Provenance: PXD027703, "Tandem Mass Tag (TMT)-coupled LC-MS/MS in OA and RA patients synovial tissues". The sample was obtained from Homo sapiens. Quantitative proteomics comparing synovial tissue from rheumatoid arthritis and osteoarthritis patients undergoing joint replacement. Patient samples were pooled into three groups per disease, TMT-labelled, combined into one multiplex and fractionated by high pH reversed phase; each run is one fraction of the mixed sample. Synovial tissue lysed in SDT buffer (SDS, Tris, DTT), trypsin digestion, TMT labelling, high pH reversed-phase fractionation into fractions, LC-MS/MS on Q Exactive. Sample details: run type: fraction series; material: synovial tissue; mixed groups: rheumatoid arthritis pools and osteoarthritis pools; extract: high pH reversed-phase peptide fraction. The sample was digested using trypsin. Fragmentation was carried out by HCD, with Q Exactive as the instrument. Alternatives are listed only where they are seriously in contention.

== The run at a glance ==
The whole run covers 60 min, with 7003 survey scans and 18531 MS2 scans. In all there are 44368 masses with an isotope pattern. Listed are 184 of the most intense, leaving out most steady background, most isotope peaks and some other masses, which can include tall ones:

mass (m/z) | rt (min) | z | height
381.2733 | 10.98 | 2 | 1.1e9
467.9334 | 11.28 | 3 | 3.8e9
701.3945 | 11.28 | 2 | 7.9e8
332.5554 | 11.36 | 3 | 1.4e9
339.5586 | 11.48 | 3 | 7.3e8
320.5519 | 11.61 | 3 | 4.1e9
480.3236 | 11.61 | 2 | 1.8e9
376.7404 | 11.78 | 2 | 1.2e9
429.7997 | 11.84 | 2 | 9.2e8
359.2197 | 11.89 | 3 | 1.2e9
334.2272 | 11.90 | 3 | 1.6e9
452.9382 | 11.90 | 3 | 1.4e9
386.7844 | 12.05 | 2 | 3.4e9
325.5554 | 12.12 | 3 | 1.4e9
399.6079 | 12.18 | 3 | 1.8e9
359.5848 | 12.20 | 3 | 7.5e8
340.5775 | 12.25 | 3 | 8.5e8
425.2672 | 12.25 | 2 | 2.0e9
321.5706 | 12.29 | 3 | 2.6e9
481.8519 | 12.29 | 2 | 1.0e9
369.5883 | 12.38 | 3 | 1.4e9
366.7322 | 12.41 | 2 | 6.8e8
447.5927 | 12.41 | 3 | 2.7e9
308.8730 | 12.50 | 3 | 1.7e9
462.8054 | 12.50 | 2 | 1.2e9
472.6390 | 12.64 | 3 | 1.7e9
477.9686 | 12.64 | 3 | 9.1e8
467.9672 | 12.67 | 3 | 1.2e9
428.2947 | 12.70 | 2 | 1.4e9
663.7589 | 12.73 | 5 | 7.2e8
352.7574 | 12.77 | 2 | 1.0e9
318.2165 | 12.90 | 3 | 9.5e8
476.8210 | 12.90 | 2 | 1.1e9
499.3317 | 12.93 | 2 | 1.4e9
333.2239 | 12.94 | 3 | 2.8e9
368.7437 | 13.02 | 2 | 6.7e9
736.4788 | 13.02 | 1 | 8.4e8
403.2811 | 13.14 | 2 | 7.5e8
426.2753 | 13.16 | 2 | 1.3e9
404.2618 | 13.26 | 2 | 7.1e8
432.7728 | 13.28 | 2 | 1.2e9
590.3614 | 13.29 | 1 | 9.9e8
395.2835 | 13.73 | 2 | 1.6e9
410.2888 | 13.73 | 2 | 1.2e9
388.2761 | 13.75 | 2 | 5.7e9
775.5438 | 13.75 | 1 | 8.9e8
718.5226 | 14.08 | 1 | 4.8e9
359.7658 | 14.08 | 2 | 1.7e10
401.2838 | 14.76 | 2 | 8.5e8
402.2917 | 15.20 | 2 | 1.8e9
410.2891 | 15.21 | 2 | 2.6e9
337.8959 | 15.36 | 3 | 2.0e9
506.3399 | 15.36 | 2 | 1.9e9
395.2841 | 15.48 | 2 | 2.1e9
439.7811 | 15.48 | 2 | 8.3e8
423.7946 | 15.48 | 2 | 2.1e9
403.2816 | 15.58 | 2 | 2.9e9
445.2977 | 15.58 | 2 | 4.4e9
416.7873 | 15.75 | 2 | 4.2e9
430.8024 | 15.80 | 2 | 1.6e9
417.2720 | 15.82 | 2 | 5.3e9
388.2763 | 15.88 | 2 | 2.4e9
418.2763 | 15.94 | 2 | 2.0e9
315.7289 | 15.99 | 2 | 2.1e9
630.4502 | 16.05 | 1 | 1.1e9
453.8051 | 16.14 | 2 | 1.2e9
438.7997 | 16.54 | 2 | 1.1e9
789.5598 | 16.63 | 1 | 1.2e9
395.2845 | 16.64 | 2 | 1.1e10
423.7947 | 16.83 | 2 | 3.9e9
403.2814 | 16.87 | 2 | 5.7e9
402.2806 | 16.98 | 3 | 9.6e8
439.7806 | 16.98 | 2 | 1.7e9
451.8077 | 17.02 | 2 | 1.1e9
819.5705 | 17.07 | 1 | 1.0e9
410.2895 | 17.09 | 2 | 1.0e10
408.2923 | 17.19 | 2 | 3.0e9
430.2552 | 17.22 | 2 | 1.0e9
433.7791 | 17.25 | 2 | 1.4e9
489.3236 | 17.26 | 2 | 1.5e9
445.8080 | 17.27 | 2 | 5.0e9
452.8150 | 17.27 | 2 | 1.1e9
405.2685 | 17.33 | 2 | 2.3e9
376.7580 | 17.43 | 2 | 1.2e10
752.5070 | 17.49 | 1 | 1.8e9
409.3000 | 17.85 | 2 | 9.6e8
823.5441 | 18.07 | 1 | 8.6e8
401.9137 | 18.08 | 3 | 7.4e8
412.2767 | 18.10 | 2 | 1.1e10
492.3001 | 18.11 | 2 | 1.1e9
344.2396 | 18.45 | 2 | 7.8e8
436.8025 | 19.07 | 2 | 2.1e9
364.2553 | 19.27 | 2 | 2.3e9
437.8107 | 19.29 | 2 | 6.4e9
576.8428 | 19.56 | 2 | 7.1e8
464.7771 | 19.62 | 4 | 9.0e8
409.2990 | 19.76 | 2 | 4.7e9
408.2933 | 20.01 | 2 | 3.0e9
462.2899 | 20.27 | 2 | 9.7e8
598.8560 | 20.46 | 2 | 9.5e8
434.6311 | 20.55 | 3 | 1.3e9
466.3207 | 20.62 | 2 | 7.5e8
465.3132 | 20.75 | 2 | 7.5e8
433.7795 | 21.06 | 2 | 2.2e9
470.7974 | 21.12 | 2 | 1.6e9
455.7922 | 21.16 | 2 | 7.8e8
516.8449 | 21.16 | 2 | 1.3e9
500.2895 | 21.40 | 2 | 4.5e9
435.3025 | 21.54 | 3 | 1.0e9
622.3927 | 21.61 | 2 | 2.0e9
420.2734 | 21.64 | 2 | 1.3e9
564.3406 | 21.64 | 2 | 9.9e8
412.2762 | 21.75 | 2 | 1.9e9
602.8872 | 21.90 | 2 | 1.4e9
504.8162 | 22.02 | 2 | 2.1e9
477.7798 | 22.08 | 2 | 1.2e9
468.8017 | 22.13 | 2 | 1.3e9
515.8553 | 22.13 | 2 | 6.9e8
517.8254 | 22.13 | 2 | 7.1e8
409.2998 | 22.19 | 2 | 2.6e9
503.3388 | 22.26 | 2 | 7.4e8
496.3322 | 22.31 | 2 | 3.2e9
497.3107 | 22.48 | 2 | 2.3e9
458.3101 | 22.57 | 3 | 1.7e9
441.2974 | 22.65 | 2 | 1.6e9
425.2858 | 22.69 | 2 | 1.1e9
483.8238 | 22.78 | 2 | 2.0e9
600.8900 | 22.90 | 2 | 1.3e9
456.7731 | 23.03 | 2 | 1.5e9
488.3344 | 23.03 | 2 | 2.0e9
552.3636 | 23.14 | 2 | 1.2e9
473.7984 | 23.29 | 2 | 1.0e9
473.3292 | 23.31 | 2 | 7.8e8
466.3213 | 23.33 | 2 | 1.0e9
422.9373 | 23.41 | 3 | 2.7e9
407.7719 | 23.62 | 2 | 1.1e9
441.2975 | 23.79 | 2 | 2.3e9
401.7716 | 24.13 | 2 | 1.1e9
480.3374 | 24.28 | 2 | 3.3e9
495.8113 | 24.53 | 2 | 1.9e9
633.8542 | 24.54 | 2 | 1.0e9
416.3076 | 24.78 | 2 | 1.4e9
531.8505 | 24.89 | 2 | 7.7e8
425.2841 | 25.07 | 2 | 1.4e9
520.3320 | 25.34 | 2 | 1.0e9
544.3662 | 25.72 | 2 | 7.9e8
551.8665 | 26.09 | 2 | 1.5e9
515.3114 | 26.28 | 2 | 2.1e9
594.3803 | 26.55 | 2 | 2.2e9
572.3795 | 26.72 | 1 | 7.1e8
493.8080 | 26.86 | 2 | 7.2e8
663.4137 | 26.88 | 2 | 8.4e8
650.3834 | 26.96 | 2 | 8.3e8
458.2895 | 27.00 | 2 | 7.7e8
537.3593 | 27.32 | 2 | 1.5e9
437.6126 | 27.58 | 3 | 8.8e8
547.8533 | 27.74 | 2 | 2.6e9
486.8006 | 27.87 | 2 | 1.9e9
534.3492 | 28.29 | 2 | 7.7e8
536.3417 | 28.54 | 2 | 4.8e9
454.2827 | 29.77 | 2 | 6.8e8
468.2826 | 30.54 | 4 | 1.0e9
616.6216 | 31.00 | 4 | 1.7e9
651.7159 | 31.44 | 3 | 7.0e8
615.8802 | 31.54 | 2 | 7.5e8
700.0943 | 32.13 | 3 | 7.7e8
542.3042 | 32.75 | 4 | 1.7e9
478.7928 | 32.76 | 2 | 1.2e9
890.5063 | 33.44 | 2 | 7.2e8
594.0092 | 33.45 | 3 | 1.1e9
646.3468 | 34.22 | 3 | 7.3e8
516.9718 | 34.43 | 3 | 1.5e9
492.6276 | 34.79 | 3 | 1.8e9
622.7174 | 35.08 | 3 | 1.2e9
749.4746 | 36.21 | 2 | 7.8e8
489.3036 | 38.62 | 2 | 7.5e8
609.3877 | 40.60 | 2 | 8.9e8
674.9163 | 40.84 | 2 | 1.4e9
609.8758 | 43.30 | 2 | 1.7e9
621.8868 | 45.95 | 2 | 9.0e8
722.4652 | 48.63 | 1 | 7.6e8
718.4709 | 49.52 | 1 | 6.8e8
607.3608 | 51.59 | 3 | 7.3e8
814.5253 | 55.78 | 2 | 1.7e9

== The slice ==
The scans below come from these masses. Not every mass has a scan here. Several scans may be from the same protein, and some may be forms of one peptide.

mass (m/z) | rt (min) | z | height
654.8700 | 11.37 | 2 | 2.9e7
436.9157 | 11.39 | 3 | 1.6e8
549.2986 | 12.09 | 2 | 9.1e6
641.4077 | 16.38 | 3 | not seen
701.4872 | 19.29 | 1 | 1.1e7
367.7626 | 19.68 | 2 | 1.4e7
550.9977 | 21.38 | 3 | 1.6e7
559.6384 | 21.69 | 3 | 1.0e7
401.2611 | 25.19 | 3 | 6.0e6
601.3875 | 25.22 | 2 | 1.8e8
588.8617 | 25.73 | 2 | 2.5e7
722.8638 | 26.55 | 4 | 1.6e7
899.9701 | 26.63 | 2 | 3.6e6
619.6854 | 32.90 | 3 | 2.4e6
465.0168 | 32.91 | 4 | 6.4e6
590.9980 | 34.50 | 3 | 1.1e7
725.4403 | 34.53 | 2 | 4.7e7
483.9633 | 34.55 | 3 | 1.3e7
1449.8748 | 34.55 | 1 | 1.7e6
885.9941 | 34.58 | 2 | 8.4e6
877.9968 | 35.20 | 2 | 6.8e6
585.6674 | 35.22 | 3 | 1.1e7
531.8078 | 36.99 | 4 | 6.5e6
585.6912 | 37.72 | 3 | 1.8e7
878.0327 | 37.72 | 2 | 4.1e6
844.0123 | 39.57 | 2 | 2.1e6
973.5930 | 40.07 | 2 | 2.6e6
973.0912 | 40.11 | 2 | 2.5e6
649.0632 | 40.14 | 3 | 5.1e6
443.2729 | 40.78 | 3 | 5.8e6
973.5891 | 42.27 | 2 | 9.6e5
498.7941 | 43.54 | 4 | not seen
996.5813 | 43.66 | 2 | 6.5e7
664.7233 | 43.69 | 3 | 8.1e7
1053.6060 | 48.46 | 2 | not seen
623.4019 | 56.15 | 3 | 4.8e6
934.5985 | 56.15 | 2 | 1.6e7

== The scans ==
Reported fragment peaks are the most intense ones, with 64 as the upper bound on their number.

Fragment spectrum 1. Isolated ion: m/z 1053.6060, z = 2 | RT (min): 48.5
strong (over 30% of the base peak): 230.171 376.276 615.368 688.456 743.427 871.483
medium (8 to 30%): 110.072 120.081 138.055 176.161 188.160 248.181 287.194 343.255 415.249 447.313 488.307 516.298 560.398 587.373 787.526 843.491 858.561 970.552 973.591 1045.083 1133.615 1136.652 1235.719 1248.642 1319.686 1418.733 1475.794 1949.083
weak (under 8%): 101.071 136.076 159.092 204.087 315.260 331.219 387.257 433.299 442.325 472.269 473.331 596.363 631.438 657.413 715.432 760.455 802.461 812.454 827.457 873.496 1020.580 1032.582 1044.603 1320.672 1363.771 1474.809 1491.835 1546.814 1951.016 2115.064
Fragment assignments:
- y1, 376.276
- y2, 447.313
- y3, 560.398
- y4, 631.438
- y5, 688.456
- y6, 787.526
- y7, 858.561
- y8, 973.591
- y9, 1136.652
- y10, 1235.719
- y11, 1363.771
- y12, 1491.835
- b1, 287.194
- b2, 415.249
- b3, 516.298
- b4, 615.368
- b5, 743.427
- b6, 871.483
- b7, 970.552
- b8, 1133.615
- b9, 1248.642
- b10, 1319.686
- b11, 1418.733
- b13, 1546.814
- y12-NH3, 1474.809
- a2, 387.257
- a3, 488.307
- a4, 587.373
- a5, 715.432
- a6, 843.491
- prec-H2O^2+, 1044.603
- prec-NH3^2+, 1045.083
- imm(Q), 101.071
- imm(Y), 136.076
- tag ion, 230.171
Peptide: (tmt)-GQTVQQVYN(deam)AVGALAK(tmt)
Match confidence: almost certain
Competing matches: none

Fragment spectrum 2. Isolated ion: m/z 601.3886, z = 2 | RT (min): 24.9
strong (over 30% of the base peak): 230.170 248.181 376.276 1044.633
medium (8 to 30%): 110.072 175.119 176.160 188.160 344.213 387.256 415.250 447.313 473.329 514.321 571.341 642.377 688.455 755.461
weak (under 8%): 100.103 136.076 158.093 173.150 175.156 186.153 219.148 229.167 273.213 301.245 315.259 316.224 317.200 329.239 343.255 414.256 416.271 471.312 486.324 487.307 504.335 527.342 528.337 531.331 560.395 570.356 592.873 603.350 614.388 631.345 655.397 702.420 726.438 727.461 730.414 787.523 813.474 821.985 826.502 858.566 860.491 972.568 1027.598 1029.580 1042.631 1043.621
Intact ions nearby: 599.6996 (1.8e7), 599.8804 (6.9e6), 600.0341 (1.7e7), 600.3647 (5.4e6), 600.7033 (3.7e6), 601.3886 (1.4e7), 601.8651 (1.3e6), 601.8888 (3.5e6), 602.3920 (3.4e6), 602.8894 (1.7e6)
Against scan 1, the neutral mass is about 904.43 Da lighter. Shared peaks include scan 1's y1, y2, y3, y5, y6 and y7. Shifted by that mass: scan 1's b9 to 344.213 (b1 here), b10 to 415.250 (b2 here), b13 to 642.377 (b5 here).
Fragment assignments:
- y1, 376.276
- y2, 447.313
- y3, 560.395
- y4^2+, 316.224
- y5, 688.455
- y6, 787.523
- y7, 858.566
- b1, 344.213
- b2, 415.250
- b3, 514.321
- b4, 571.341
- b5, 642.377
- b6, 755.461
- b7, 826.502
- a2, 387.256
- a3, 486.324
- a6, 727.461
- prec-NH3^2+, 592.873
- tag ion, 230.170
Peptide: (tmt)-NAVGALAK(tmt)
Match confidence: almost certain
Competing matches: none

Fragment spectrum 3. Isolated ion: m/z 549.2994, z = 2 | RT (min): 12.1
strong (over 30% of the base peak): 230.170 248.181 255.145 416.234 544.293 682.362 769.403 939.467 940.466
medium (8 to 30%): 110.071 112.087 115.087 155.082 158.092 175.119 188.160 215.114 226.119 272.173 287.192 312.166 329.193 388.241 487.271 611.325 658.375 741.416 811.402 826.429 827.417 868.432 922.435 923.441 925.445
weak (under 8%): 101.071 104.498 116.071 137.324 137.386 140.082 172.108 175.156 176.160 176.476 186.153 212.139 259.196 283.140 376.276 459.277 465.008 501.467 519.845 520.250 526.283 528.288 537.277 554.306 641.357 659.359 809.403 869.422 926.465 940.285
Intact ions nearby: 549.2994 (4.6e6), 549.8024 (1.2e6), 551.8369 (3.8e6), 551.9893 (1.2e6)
Fragment assignments:
- y1, 175.119
- y2, 272.173
- y3, 329.193
- y5, 554.306
- y6, 611.325
- y7, 682.362
- y8, 811.402
- b1, 287.192
- b2, 416.234
- b3, 487.271
- b4, 544.293
- b6, 769.403
- b7, 826.429
- y1-NH3, 158.092
- y2-NH3, 255.145
- y3-NH3, 312.166
- y5-NH3, 537.277
- b4-H2O, 526.283
- b7-NH3, 809.403
- a1, 259.196
- a2, 388.241
- a3, 459.277
- internal GP, 155.082
- internal PQ, 226.119
- internal GPQ, 283.140
- imm(Q), 101.071
- imm(R-NH3), 112.087
- tag ion, 230.170
Peptide: (tmt)-GEAGPQGPR
Match confidence: almost certain
Competing matches: none

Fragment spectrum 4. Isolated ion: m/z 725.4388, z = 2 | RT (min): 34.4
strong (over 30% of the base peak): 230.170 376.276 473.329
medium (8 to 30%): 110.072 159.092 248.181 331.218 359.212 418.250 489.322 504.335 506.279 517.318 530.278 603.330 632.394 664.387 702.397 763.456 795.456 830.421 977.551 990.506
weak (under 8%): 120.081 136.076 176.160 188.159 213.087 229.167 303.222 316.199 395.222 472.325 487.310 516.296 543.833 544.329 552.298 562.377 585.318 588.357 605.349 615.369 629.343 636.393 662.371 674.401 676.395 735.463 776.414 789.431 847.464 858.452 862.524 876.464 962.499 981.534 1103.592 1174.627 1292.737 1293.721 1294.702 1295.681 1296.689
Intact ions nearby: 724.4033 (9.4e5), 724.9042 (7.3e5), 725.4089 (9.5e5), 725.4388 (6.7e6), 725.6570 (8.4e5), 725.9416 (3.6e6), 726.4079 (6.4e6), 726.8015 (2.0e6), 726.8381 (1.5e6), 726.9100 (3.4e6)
Fragment assignments:
- y1, 376.276
- y2, 473.329
- y3, 588.357
- b1, 331.218
- b2, 418.250
- b3, 517.318
- b4, 664.387
- b5, 763.456
- b6, 862.524
- b7, 977.551
- a1, 303.222
- a3, 489.322
- a4, 636.393
- a5, 735.463
- internal DP, 213.087
- imm(F), 120.081
- tag ion, 230.170
Peptide: (tmt)-TSVFVVDPK(tmt)
Match confidence: almost certain
Competing matches: none
Further peaks fit a co-eluting peptide: (tmt)-EFVGNWNK(tmt) (2+), giving b2 506.279, b3 605.349, b4 662.371, y3 676.395, b5 776.414, y5 847.464, b6 962.499

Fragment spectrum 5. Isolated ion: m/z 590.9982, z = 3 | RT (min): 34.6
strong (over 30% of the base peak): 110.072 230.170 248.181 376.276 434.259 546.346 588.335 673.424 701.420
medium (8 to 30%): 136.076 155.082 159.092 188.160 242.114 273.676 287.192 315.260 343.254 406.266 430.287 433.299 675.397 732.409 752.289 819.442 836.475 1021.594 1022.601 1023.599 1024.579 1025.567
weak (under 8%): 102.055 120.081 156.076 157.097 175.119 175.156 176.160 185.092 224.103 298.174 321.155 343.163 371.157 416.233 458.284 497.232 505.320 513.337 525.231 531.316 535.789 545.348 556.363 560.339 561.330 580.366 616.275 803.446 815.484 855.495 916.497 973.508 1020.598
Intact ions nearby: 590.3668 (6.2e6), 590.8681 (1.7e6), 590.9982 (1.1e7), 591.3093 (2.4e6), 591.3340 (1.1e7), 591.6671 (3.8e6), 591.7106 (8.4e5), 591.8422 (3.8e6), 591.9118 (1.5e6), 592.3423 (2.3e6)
Fragment assignments:
- y1, 376.276
- y2, 433.299
- y3, 546.346
- y3^2+, 273.676
- y5, 732.409
- y6, 819.442
- y7, 916.497
- y8, 973.508
- y9^2+, 535.789
- b1, 287.192
- b2, 434.259
- b3, 531.316
- b4, 588.335
- b5, 701.420
- b7, 855.495
- a2, 406.266
- a4, 560.339
- a5, 673.424
- internal PG, 155.082
- internal PS-CO, 157.097
- internal PS, 185.092
- internal GPS-H2O, 224.103
- internal GPS, 242.114
- internal PSGE, 371.157
- internal PGPSGE, 525.231
- imm(E), 102.055
- imm(F), 120.081
- tag ion, 230.170
Peptide: (tmt)-GFPGLPGPSGEP(ox)GK(tmt)
Match confidence: highly likely
Competing matches: none

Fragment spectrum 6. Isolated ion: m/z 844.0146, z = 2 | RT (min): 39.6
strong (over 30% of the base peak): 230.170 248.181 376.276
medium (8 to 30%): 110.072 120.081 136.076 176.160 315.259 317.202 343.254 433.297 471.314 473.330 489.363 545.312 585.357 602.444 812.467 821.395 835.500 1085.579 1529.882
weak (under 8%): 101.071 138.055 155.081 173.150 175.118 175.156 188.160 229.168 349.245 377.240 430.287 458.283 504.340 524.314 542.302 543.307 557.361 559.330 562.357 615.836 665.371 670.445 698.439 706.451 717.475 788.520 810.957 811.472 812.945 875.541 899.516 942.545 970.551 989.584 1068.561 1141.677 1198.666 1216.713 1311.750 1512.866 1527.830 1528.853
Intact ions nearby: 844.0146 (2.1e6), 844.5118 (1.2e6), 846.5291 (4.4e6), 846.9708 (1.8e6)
Fragment assignments:
- y1, 376.276
- y2, 489.363
- y3, 602.444
- y4, 717.475
- y6, 875.541
- y7, 989.584
- y9, 1216.713
- b1, 343.254
- b2, 471.314
- b3, 585.357
- b4, 698.439
- b6, 899.516
- b7, 970.551
- b8, 1085.579
- b9, 1198.666
- b10, 1311.750
- b8-NH3, 1068.561
- a1, 315.259
- a3, 557.361
- a4, 670.445
- prec-NH3^2+, 835.500
- imm(Q), 101.071
- tag ion, 230.170
Peptide: (tmt)-LQNLNSADLLK(tmt)
Match confidence: almost certain
Competing matches: none

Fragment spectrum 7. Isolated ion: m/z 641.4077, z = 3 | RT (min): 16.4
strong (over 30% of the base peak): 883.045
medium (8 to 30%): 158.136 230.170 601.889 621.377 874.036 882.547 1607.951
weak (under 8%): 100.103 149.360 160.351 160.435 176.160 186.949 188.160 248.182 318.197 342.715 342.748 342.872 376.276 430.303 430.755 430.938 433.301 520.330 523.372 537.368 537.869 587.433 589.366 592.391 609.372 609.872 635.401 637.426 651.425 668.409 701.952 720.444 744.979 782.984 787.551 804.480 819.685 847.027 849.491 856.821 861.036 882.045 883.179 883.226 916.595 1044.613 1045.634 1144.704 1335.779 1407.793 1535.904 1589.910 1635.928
Fragment assignments:
- y1, 376.276
- y2, 433.301
- y3, 520.330
- y4, 621.377
- y5, 720.444
- y6, 849.491
- y8, 1335.779
- y8^2+, 668.409
- b1, 587.433
- b3^2+, 537.368
- b4^2+, 601.889
- b5^2+, 651.425
- b6^2+, 701.952
- prec-H2O^3+, 635.401
- tag ion, 230.170
Peptide: (tmt)-K(tmt)K(tmt)EEVTSGK(tmt)
Match confidence: highly likely
Competing matches: none

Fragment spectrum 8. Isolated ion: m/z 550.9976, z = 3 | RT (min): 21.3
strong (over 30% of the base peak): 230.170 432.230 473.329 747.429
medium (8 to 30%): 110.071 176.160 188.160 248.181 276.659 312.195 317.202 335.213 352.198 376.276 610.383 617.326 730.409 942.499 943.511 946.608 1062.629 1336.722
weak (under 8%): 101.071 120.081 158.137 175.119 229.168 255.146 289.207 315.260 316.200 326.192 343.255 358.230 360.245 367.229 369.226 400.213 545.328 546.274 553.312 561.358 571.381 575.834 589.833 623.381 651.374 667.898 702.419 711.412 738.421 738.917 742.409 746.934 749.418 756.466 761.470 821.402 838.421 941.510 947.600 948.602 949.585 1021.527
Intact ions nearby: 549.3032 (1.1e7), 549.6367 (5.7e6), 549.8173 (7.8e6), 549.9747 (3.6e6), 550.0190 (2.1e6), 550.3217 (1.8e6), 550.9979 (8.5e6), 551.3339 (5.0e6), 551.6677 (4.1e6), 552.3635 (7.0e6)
Fragment assignments:
- y1, 376.276
- y2, 473.329
- y6^2+, 610.383
- y7^2+, 667.898
- b1, 317.202
- b2, 432.230
- b3, 546.274
- b5, 821.402
- b6^2+, 589.833
- a1, 289.207
- prec-NH3^3+, 545.328
- imm(Q), 101.071
- imm(F), 120.081
- tag ion, 230.170
Peptide: (tmt)-SN(deam)NFQK(tmt)PK(tmt)
Match confidence: almost certain
Competing matches: none

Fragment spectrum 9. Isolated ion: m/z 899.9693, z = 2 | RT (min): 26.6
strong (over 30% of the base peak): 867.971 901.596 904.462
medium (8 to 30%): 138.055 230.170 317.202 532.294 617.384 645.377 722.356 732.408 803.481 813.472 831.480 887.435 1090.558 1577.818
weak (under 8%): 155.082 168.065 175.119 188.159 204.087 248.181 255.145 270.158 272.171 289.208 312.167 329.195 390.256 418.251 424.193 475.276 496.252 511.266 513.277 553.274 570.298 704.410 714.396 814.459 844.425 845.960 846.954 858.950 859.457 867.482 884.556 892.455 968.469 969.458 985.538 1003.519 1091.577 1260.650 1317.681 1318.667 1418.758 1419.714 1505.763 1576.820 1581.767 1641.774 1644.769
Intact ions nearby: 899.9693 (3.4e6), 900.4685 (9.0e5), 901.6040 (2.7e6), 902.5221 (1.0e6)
Fragment assignments:
- y1, 175.119
- y2, 272.171
- y3, 329.195
- y5, 513.277
- y6, 570.298
- y10, 968.469
- b1, 317.202
- b2, 418.251
- b3, 475.276
- b4, 532.294
- b5, 645.377
- b6, 732.408
- b7, 831.480
- b9, 985.538
- y2-NH3, 255.145
- y3-NH3, 312.167
- y5-NH3, 496.252
- y6-NH3, 553.274
- y10-CH4SO, 904.462
- y12-CH4SO, 1090.558
- b6-H2O, 714.396
- b7-H2O, 813.472
- a1, 289.208
- a2, 390.256
- a5, 617.384
- a6, 704.410
- a7, 803.481
- prec-CH4SO^2+, 867.971
- tag ion, 230.170
Peptide: (tmt)-STGGISVPGPM(ox)GPSGPR
Match confidence: almost certain
Competing matches: none

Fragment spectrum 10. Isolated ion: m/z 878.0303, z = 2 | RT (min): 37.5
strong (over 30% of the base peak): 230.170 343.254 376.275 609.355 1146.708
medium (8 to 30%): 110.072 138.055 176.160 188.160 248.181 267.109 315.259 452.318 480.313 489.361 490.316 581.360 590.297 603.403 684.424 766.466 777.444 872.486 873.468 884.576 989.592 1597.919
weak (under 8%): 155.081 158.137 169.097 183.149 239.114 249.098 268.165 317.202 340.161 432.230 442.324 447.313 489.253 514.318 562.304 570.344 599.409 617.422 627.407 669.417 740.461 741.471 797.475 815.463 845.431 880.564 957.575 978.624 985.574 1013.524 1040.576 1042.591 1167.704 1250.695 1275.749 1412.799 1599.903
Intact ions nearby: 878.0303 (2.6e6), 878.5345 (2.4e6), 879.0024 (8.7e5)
Fragment assignments:
- y1, 376.275
- y2, 489.361
- y3, 603.403
- y4, 766.466
- y6, 978.624
- y8, 1146.708
- y9, 1275.749
- y10, 1412.799
- b1, 343.254
- b2, 480.313
- b3, 609.355
- b5, 777.444
- b7, 989.592
- a1, 315.259
- a2, 452.318
- a3, 581.360
- internal PA, 169.097
- internal HE-CO, 239.114
- internal HE-H2O, 249.098
- internal HE, 267.109
- internal PAV, 268.165
- imm(H), 110.072
- tag ion, 230.170
Peptide: (tmt)-LHEPAVLYNLK(tmt)
Match confidence: almost certain
Competing matches: none

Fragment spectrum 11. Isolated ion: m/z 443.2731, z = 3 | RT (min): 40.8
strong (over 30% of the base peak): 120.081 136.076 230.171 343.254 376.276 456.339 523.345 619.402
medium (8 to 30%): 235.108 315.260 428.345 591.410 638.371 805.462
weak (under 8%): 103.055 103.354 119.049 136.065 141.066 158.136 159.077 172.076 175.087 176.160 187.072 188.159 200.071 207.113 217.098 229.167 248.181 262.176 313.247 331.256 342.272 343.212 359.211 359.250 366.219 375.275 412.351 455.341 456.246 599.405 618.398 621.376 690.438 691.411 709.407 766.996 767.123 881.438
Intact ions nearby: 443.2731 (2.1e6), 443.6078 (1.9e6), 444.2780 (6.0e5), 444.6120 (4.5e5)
Fragment assignments:
- y1, 376.276
- y2, 523.345
- y2^2+, 262.176
- y3, 638.371
- y4, 709.407
- b1, 343.254
- b2, 456.339
- b3, 619.402
- b4, 690.438
- b5, 805.462
- y1-NH3, 359.250
- a1, 315.260
- a2, 428.345
- a3, 591.410
- internal AD-CO, 159.077
- internal AD, 187.072
- internal YA-CO, 207.113
- internal YA, 235.108
- imm(F), 120.081
- imm(Y), 136.076
- tag ion, 230.171
Peptide: (tmt)-ILYADFK(tmt)
Match confidence: almost certain
Competing matches: none

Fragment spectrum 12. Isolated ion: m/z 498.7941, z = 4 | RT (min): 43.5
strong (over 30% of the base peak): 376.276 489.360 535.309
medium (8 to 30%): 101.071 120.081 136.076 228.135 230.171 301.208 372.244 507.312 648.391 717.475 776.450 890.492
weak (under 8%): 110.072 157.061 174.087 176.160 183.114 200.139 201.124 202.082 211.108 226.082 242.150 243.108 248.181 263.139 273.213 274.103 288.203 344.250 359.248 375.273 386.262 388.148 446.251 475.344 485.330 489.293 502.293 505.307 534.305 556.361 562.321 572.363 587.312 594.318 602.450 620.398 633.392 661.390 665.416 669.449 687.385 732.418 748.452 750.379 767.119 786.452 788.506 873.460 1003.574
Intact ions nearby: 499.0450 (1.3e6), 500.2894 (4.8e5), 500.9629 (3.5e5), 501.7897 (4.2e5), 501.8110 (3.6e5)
Against scan 6, the neutral mass is about 305.13 Da heavier. Shared peaks include that scan's y1, y2, y3 and y4. Moved by the same mass: that scan's b1 to 648.391 (b4 here), b2 to 776.450 (b5 here), b3 to 890.492 (b6 here), b4 to 1003.574 (b7 here).
Fragment assignments:
- y1, 376.276
- y2, 489.360
- y3, 602.450
- y4, 717.475
- y5, 788.506
- b1, 301.208
- b2, 372.244
- b3, 535.309
- b4, 648.391
- b5, 776.450
- b6, 890.492
- b7, 1003.574
- y1-NH3, 359.248
- b6-NH3, 873.460
- a1, 273.213
- a2, 344.250
- a3, 507.312
- a4, 620.398
- a5, 748.452
- internal NS-CO, 174.087
- internal NL-CO, 200.139
- internal NS, 202.082
- internal NL, 228.135
- internal LQ, 242.150
- internal QN, 243.108
- internal SAD, 274.103
- internal NSAD, 388.148
- imm(Q), 101.071
- imm(Y), 136.076
- tag ion, 230.171
Peptide: (tmt)-AAYLQNLNSADLLK(tmt)
Match confidence: almost certain
Competing matches: none

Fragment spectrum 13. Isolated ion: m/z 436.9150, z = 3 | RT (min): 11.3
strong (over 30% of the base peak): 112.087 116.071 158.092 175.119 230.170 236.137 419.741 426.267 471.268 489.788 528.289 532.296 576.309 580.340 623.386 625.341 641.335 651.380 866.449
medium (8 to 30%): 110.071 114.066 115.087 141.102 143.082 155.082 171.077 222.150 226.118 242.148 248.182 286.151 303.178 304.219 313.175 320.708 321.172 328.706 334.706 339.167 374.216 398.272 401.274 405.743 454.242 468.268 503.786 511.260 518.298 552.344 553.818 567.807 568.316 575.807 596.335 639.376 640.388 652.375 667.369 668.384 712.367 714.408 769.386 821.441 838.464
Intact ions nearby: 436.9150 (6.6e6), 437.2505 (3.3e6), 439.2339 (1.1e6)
Fragment assignments:
- y1, 175.119
- y3, 303.178
- y4, 374.216
- y5, 471.268
- y5^2+, 236.137
- y6, 528.289
- y7, 641.335
- y7^2+, 321.172
- y8, 712.367
- y10, 866.449
- b2^2+, 222.150
- b5^2+, 334.706
- b7^2+, 419.741
- b8^2+, 468.268
- b9^2+, 503.786
- b10^2+, 532.296
- y1-NH3, 158.092
- y3-NH3, 286.151
- y5-NH3, 454.242
- y6-NH3, 511.260
- b2-NH3, 426.267
- b4-NH3, 580.340
- b5-NH3, 651.380
- b7-NH3, 821.441
- internal P(ox)G-CO, 143.082
- internal PG, 155.082
- internal P(ox)G, 171.077
- internal PGA, 226.118
- internal PGAP(ox), 339.167
- imm(R-NH3), 112.087
- tag ion, 230.170
Peptide: (tmt)-GRPGAP(ox)GPAGAR
Match confidence: highly likely
Competing matches: none

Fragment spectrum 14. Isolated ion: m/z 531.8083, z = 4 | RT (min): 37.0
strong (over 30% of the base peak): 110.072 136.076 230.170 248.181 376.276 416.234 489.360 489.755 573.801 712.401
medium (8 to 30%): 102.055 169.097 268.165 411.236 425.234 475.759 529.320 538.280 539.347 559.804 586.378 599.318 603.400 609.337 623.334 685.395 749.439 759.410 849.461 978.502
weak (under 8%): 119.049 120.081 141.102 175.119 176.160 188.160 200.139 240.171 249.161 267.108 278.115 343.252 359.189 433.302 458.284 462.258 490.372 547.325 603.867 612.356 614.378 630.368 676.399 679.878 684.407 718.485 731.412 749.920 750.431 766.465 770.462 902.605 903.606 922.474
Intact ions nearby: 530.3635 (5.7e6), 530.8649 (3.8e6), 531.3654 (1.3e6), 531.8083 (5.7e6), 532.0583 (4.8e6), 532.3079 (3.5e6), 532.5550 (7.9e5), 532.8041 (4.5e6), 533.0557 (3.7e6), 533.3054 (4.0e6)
Against scan 10, this peptide measures about 369.16 Da heavier. Recurring here: scan 10's y1, y2, y3 and y4. Moved by the same mass: scan 10's b1 to 712.401 (b4 here), b2 to 849.461 (b5 here), b3 to 978.502 (b6 here).
Fragment assignments:
- y1, 376.276
- y2, 489.360
- y3, 603.400
- y4, 766.465
- b2, 462.258
- b3, 599.318
- b4, 712.401
- b5, 849.461
- b5^2+, 425.234
- b6, 978.502
- b6^2+, 489.755
- b7^2+, 538.280
- b7^3+, 359.189
- b8^2+, 573.801
- b9^2+, 623.334
- b10^2+, 679.878
- y3-NH3, 586.378
- y4-NH3, 749.439
- a4, 684.407
- internal PA-CO, 141.102
- internal PA, 169.097
- internal HE, 267.108
- internal PAV, 268.165
- internal YN, 278.115
- imm(E), 102.055
- imm(H), 110.072
- imm(Y), 136.076
- tag ion, 230.170
Peptide: (tmt)-MTHLHEPAVLYNLK(tmt)
Match confidence: almost certain
Competing matches: none

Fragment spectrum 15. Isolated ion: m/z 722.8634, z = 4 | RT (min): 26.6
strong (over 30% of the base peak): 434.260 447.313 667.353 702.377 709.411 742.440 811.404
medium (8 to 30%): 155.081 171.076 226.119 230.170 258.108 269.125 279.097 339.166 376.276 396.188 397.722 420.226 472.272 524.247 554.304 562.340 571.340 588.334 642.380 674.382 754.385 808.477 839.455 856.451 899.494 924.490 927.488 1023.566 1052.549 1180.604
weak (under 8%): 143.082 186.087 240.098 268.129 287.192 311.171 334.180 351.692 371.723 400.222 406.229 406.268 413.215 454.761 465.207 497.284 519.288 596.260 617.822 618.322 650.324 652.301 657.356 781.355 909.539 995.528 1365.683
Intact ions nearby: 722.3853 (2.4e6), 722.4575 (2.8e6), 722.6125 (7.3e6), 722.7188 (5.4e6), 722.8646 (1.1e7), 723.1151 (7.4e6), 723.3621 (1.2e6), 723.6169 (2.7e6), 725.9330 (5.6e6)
Fragment assignments:
- y5, 497.284
- y6, 554.304
- b1, 287.192
- b2, 434.260
- a2, 406.268
- tag ion, 230.170
Peptide: (tmt)-GFSGLQGPPGPPGSPGEQGPSGASGPAGPR at M+2
Match confidence: about even
Competing matches: (tmt)-GFSGLQGPPGPPGSPGEQ(deam)GPSGASGPAGPR at M+1 (less likely); (tmt)-GFSGLQ(deam)GPPGPPGSPGEQGPSGASGPAGPR at M+1 (less likely)
The 1 Da shift has two readings: isotope or deamidation.

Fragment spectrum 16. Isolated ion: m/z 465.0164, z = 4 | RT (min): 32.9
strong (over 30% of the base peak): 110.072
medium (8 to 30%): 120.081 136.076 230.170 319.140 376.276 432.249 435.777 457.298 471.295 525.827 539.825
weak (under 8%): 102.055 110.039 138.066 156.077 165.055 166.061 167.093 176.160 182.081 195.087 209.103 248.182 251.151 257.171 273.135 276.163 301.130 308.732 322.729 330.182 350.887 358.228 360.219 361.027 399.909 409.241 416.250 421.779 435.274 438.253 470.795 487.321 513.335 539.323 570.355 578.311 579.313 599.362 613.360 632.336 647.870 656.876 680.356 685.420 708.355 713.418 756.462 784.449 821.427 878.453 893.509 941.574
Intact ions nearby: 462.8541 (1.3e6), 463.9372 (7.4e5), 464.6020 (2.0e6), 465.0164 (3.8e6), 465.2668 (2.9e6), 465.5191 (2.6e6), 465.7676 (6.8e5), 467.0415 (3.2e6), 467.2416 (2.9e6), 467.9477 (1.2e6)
Fragment assignments:
- y1, 182.081
- y2, 319.140
- y5, 632.336
- b2^2+, 322.729
- b4^2+, 435.777
- b5^2+, 471.295
- b6^2+, 539.825
- b6^3+, 360.219
- b7^2+, 613.360
- b7^3+, 409.241
- b8^2+, 656.876
- b8^3+, 438.253
- b9^2+, 713.418
- y2-H2O, 301.130
- b8-H2O^2+, 647.870
- internal AH, 209.103
- internal IH, 251.151
- imm(E), 102.055
- imm(H), 110.072
- imm(F), 120.081
- imm(Y), 136.076
- tag ion, 230.170
Peptide: (tmt)-GK(tmt)PEAHFSLIHY
Match confidence: almost certain
Competing matches: none

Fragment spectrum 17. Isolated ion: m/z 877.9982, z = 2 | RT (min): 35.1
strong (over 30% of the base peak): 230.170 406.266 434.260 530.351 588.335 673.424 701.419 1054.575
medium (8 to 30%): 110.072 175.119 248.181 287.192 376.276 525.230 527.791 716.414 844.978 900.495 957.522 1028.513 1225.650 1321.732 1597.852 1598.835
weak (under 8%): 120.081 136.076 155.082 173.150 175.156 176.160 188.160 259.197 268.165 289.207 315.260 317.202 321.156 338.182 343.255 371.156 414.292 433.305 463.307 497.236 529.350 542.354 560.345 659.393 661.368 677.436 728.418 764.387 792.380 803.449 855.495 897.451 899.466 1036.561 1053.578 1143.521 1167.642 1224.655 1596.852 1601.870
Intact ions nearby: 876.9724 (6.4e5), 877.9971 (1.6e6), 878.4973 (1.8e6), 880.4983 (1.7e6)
Against scan 5, the neutral mass is about 15.99 Da lighter. Recurring here: scan 5's b1, b2, b4, b5, b7 and y1. Moved by the same mass: scan 5's y3 to 530.351, y5 to 716.414, y6 to 803.449, y7 to 900.495, y8 to 957.522.
Fragment assignments:
- y1, 376.276
- y3, 530.351
- y4, 659.393
- y5, 716.414
- y6, 803.449
- y7, 900.495
- y8, 957.522
- y9, 1054.575
- y9^2+, 527.791
- y12, 1321.732
- y12^2+, 661.368
- b1, 287.192
- b2, 434.260
- b4, 588.335
- b5, 701.419
- b7, 855.495
- b11, 1225.650
- y9-H2O, 1036.561
- a1, 259.197
- a2, 406.266
- a5, 673.424
- internal PG, 155.082
- internal PGL, 268.165
- internal PSGE, 371.156
- internal PGPSGE, 525.230
- imm(F), 120.081
- tag ion, 230.170
Peptide: (tmt)-GFPGLPGPSGEPGK(tmt)
Match confidence: almost certain
Competing matches: none

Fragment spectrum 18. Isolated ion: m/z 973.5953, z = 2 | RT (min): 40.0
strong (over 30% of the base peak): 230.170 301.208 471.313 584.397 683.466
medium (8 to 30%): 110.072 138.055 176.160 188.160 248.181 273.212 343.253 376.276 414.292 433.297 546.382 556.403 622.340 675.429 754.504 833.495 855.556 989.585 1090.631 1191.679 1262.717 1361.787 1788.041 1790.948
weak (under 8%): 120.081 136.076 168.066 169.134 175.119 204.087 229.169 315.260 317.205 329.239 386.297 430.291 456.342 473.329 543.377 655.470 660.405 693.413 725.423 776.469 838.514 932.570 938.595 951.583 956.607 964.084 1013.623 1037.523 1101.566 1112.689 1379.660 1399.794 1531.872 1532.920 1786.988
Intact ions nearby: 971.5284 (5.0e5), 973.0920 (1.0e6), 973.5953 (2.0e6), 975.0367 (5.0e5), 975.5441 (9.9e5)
Fragment assignments:
- y1, 376.276
- y2, 433.297
- y3, 546.382
- y4, 675.429
- y5, 776.469
- y6, 833.495
- y7, 932.570
- y8, 989.585
- y9, 1090.631
- y10, 1191.679
- y11, 1262.717
- y12, 1361.787
- b1, 301.208
- b2, 414.292
- b3, 471.313
- b4, 584.397
- b5, 683.466
- b6, 754.504
- b7, 855.556
- b8, 956.607
- b9, 1013.623
- b10, 1112.689
- b13, 1399.794
- b8-H2O, 938.595
- a1, 273.212
- a2, 386.297
- a4, 556.403
- a5, 655.470
- prec-H2O^2+, 964.084
- tag ion, 230.170
Peptide: (tmt)-ALGIVATTGVGTEIGK(tmt) at M+1
Match confidence: almost certain
Competing matches: none

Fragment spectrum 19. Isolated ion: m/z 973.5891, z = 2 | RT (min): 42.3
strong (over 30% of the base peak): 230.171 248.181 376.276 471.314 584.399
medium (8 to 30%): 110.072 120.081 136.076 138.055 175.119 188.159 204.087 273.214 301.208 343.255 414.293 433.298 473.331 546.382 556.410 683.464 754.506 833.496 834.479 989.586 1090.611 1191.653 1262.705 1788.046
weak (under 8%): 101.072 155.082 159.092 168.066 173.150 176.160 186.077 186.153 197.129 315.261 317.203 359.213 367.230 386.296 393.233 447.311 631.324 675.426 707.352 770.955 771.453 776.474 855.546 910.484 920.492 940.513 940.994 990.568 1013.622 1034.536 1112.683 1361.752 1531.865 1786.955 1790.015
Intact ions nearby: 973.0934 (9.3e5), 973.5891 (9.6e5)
Fragment assignments:
- y1, 376.276
- y2, 433.298
- y3, 546.382
- y4, 675.426
- y5, 776.474
- y6, 833.496
- y8, 989.586
- b1, 301.208
- b2, 414.293
- b3, 471.314
- b4, 584.399
- b5, 683.464
- b6, 754.506
- b7, 855.546
- b9, 1013.622
- b10, 1112.683
- a1, 273.214
- a2, 386.296
- tag ion, 230.171
Peptide: (tmt)-ALGIVATTGVGTEIGK(tmt) at M+1
Match confidence: almost certain
Competing matches: none

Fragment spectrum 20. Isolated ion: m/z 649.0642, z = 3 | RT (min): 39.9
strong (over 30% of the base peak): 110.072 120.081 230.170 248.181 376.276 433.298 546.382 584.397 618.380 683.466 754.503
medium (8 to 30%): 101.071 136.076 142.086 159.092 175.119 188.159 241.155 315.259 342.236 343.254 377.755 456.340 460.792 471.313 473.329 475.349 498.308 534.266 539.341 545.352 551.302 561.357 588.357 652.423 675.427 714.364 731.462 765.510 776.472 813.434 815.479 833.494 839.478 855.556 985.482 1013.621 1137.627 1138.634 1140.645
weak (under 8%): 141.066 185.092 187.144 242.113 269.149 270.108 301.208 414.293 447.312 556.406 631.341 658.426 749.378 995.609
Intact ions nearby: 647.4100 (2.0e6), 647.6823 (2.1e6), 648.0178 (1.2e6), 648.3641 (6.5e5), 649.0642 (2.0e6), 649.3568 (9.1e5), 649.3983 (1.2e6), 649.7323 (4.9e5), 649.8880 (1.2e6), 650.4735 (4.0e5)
Fragment assignments:
- y1, 376.276
- y2, 433.298
- y3, 546.382
- y4, 675.427
- y5, 776.472
- y6, 833.494
- b1, 301.208
- b2, 414.293
- b3, 471.313
- b4, 584.397
- b5, 683.466
- b6, 754.503
- b7, 855.556
- b9, 1013.621
- y6-H2O, 815.479
- b9-H2O, 995.609
- a4, 556.406
- tag ion, 230.170
Peptide: (tmt)-ALGIVATTGVGTEIGK(tmt)
Match confidence: almost certain
Competing matches: none

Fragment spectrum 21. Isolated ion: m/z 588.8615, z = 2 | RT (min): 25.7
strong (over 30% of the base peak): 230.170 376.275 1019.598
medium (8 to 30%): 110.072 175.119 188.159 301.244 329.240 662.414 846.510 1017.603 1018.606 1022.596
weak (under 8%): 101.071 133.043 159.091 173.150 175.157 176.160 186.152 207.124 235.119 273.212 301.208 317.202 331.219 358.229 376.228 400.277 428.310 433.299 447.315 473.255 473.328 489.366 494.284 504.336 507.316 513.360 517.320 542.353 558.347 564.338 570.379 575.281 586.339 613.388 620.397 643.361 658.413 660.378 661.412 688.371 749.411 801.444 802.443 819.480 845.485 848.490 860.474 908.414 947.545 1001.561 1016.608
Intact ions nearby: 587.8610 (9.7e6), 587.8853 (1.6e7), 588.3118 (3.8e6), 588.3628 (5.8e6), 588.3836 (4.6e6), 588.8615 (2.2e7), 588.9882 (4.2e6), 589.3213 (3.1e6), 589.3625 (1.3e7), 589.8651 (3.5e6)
Fragment assignments:
- y1, 376.275
- y2, 433.299
- y3, 564.338
- y5, 749.411
- y6, 848.490
- b1, 329.240
- b2, 428.310
- b3, 542.353
- b4, 613.388
- b6, 801.444
- a1, 301.244
- tag ion, 230.170
Peptide: (tmt)-VVNAMGK(tmt)
Match confidence: almost certain
Competing matches: none

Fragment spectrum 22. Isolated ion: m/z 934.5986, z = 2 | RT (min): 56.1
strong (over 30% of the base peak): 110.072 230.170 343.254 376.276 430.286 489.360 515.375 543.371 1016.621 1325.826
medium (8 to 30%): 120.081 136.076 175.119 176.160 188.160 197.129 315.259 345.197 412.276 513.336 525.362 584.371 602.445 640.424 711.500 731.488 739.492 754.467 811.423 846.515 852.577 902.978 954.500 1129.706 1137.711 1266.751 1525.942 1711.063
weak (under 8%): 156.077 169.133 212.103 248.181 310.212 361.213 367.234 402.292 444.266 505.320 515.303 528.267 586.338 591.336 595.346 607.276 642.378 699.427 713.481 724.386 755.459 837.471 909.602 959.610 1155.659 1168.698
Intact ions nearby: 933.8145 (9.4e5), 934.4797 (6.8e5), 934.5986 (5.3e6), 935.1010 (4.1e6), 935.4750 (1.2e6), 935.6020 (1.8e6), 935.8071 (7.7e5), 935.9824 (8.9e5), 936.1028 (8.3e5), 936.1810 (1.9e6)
Fragment assignments:
- y1, 376.276
- y2, 489.360
- y3, 602.445
- y4, 731.488
- y5, 846.515
- y7, 1016.621
- y8, 1129.706
- y10, 1325.826
- y12, 1525.942
- b1, 343.254
- b2, 430.286
- b3, 543.371
- b4, 640.424
- b5, 739.492
- b6, 852.577
- b7, 909.602
- b9, 1137.711
- b10, 1266.751
- y4-H2O, 713.481
- y12-H2O^2+, 754.467
- b2-H2O, 412.276
- b3-H2O, 525.362
- a1, 315.259
- a2, 402.292
- a3, 515.375
- a5, 711.500
- internal PV-CO, 169.133
- internal PV, 197.129
- internal LPV, 310.212
- internal PVIG, 367.234
- internal PVIGLD, 595.346
- tag ion, 230.170
Peptide: (tmt)-ISLPVIGLDEILK(tmt)
Match confidence: almost certain
Competing matches: none

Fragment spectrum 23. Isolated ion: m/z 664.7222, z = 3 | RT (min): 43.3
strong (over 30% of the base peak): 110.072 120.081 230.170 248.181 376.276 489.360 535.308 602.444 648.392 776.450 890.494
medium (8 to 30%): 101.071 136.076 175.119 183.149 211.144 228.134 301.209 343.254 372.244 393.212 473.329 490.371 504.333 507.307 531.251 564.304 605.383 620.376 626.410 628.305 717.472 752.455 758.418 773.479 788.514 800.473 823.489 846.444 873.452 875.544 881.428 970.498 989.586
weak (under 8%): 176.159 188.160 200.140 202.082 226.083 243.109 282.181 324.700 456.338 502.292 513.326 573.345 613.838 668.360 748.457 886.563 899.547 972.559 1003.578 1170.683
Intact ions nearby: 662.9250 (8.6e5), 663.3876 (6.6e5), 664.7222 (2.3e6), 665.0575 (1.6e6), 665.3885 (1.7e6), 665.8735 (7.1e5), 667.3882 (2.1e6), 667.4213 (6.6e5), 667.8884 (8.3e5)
The same neutral mass as scan 12, at another charge and at about the same time. Shared peaks include that scan's b5, b6, b7, y1, y2, y3, y4 and y5.
Fragment assignments:
- y1, 376.276
- y2, 489.360
- y3, 602.444
- y4, 717.472
- y5, 788.514
- y6, 875.544
- y7, 989.586
- b1, 301.209
- b2, 372.244
- b3, 535.308
- b4, 648.392
- b5, 776.450
- b6, 890.494
- b7, 1003.578
- y7-NH3, 972.559
- a5, 748.457
- internal NL-CO, 200.140
- internal NS, 202.082
- internal NL, 228.134
- internal QN, 243.109
- imm(Q), 101.071
- imm(Y), 136.076
- tag ion, 230.170
Peptide: (tmt)-AAYLQNLNSADLLK(tmt)
Match confidence: almost certain
Competing matches: none

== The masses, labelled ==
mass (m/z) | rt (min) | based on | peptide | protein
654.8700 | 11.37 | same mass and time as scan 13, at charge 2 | (tmt)-GRPGAP(ox)GPAGAR | COL1A1
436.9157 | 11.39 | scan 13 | (tmt)-GRPGAP(ox)GPAGAR | COL1A1
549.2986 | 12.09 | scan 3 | (tmt)-GEAGPQGPR | COL1A1
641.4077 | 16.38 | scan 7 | (tmt)-K(tmt)K(tmt)EEVTSGK(tmt) | MYH1
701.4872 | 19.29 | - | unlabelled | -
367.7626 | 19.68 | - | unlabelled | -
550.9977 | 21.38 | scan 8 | (tmt)-SN(deam)NFQK(tmt)PK(tmt) | MYH1 (or a close relative)
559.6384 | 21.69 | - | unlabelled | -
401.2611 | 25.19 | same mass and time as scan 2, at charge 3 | (tmt)-NAVGALAK(tmt) | MYH1 (or a close relative)
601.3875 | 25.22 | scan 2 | (tmt)-NAVGALAK(tmt) | MYH1 (or a close relative)
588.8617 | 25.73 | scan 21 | (tmt)-VVNAMGK(tmt) | LIMS1
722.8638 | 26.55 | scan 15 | (tmt)-GFSGLQGPPGPPGSPGEQGPSGASGPAGPR at M+2 (only a guess) | COL1A1, if the peptide is right
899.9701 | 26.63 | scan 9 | (tmt)-STGGISVPGPM(ox)GPSGPR | COL1A1
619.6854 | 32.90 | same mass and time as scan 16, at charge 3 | (tmt)-GK(tmt)PEAHFSLIHY | MYH1 (or a close relative)
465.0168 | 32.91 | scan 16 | (tmt)-GK(tmt)PEAHFSLIHY | MYH1 (or a close relative)
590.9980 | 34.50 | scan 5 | (tmt)-GFPGLPGPSGEP(ox)GK(tmt) | COL1A1 (or a close relative)
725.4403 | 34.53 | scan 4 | (tmt)-TSVFVVDPK(tmt) | MYH1 (or a close relative)
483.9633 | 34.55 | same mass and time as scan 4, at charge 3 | (tmt)-TSVFVVDPK(tmt) | MYH1 (or a close relative)
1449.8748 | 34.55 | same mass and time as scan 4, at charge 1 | (tmt)-TSVFVVDPK(tmt) | MYH1 (or a close relative)
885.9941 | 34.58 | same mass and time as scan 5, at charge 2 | (tmt)-GFPGLPGPSGEP(ox)GK(tmt) | COL1A1 (or a close relative)
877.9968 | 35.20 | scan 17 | (tmt)-GFPGLPGPSGEPGK(tmt) | COL1A1 (or a close relative)
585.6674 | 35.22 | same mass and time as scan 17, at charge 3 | (tmt)-GFPGLPGPSGEPGK(tmt) | COL1A1 (or a close relative)
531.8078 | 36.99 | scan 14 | (tmt)-MTHLHEPAVLYNLK(tmt) | MYH1 (or a close relative)
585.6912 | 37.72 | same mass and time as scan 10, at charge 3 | (tmt)-LHEPAVLYNLK(tmt) | MYH1 (or a close relative)
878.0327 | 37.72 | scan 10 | (tmt)-LHEPAVLYNLK(tmt) | MYH1 (or a close relative)
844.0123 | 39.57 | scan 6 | (tmt)-LQNLNSADLLK(tmt) | MYH1
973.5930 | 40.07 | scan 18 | (tmt)-ALGIVATTGVGTEIGK(tmt) at M+1 | ATP2A1
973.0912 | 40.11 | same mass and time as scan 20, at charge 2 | (tmt)-ALGIVATTGVGTEIGK(tmt) | ATP2A1
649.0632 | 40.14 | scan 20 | (tmt)-ALGIVATTGVGTEIGK(tmt) | ATP2A1
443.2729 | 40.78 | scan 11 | (tmt)-ILYADFK(tmt) | MYH1 (or a close relative)
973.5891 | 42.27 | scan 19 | (tmt)-ALGIVATTGVGTEIGK(tmt) at M+1 | ATP2A1
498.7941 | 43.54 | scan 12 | (tmt)-AAYLQNLNSADLLK(tmt) | MYH1
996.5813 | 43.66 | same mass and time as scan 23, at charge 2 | (tmt)-AAYLQNLNSADLLK(tmt) | MYH1
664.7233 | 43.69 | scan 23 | (tmt)-AAYLQNLNSADLLK(tmt) | MYH1
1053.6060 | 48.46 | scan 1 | (tmt)-GQTVQQVYN(deam)AVGALAK(tmt) | MYH1 (or a close relative)
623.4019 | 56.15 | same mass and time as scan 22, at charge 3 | (tmt)-ISLPVIGLDEILK(tmt) | ATP2A1
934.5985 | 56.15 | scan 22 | (tmt)-ISLPVIGLDEILK(tmt) | ATP2A1

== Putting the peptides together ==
- Scans 1, 2, 4, 6, 7, 8, 10, 11, 12, 14, 16 and 23: 11 peptides of Myosin-1 (MYH1, P12882). These scans cover residues 36-44, 94-107, 206-214, 387-400, 417-432, 563-570, 574-585 and 717-723 of its 1939 residues. 8 of the peptides could also come from a close relative.
- Scans 3, 5, 9, 13 and 17: 4 peptides of Collagen alpha-1(I) chain (COL1A1, P02452). These scans cover residues 171-187, 311-322, 353-361 and 971-984 of its 1464 residues. 1 of the peptides could also come from a close relative. Scan 15 may belong here too.
- Scans 18, 19, 20 and 22: 2 peptides of Sarcoplasmic/endoplasmic reticulum calcium ATPase 1 (ATP2A1, O14983). These scans cover residues 219-234 and 973-985 of its 1001 residues.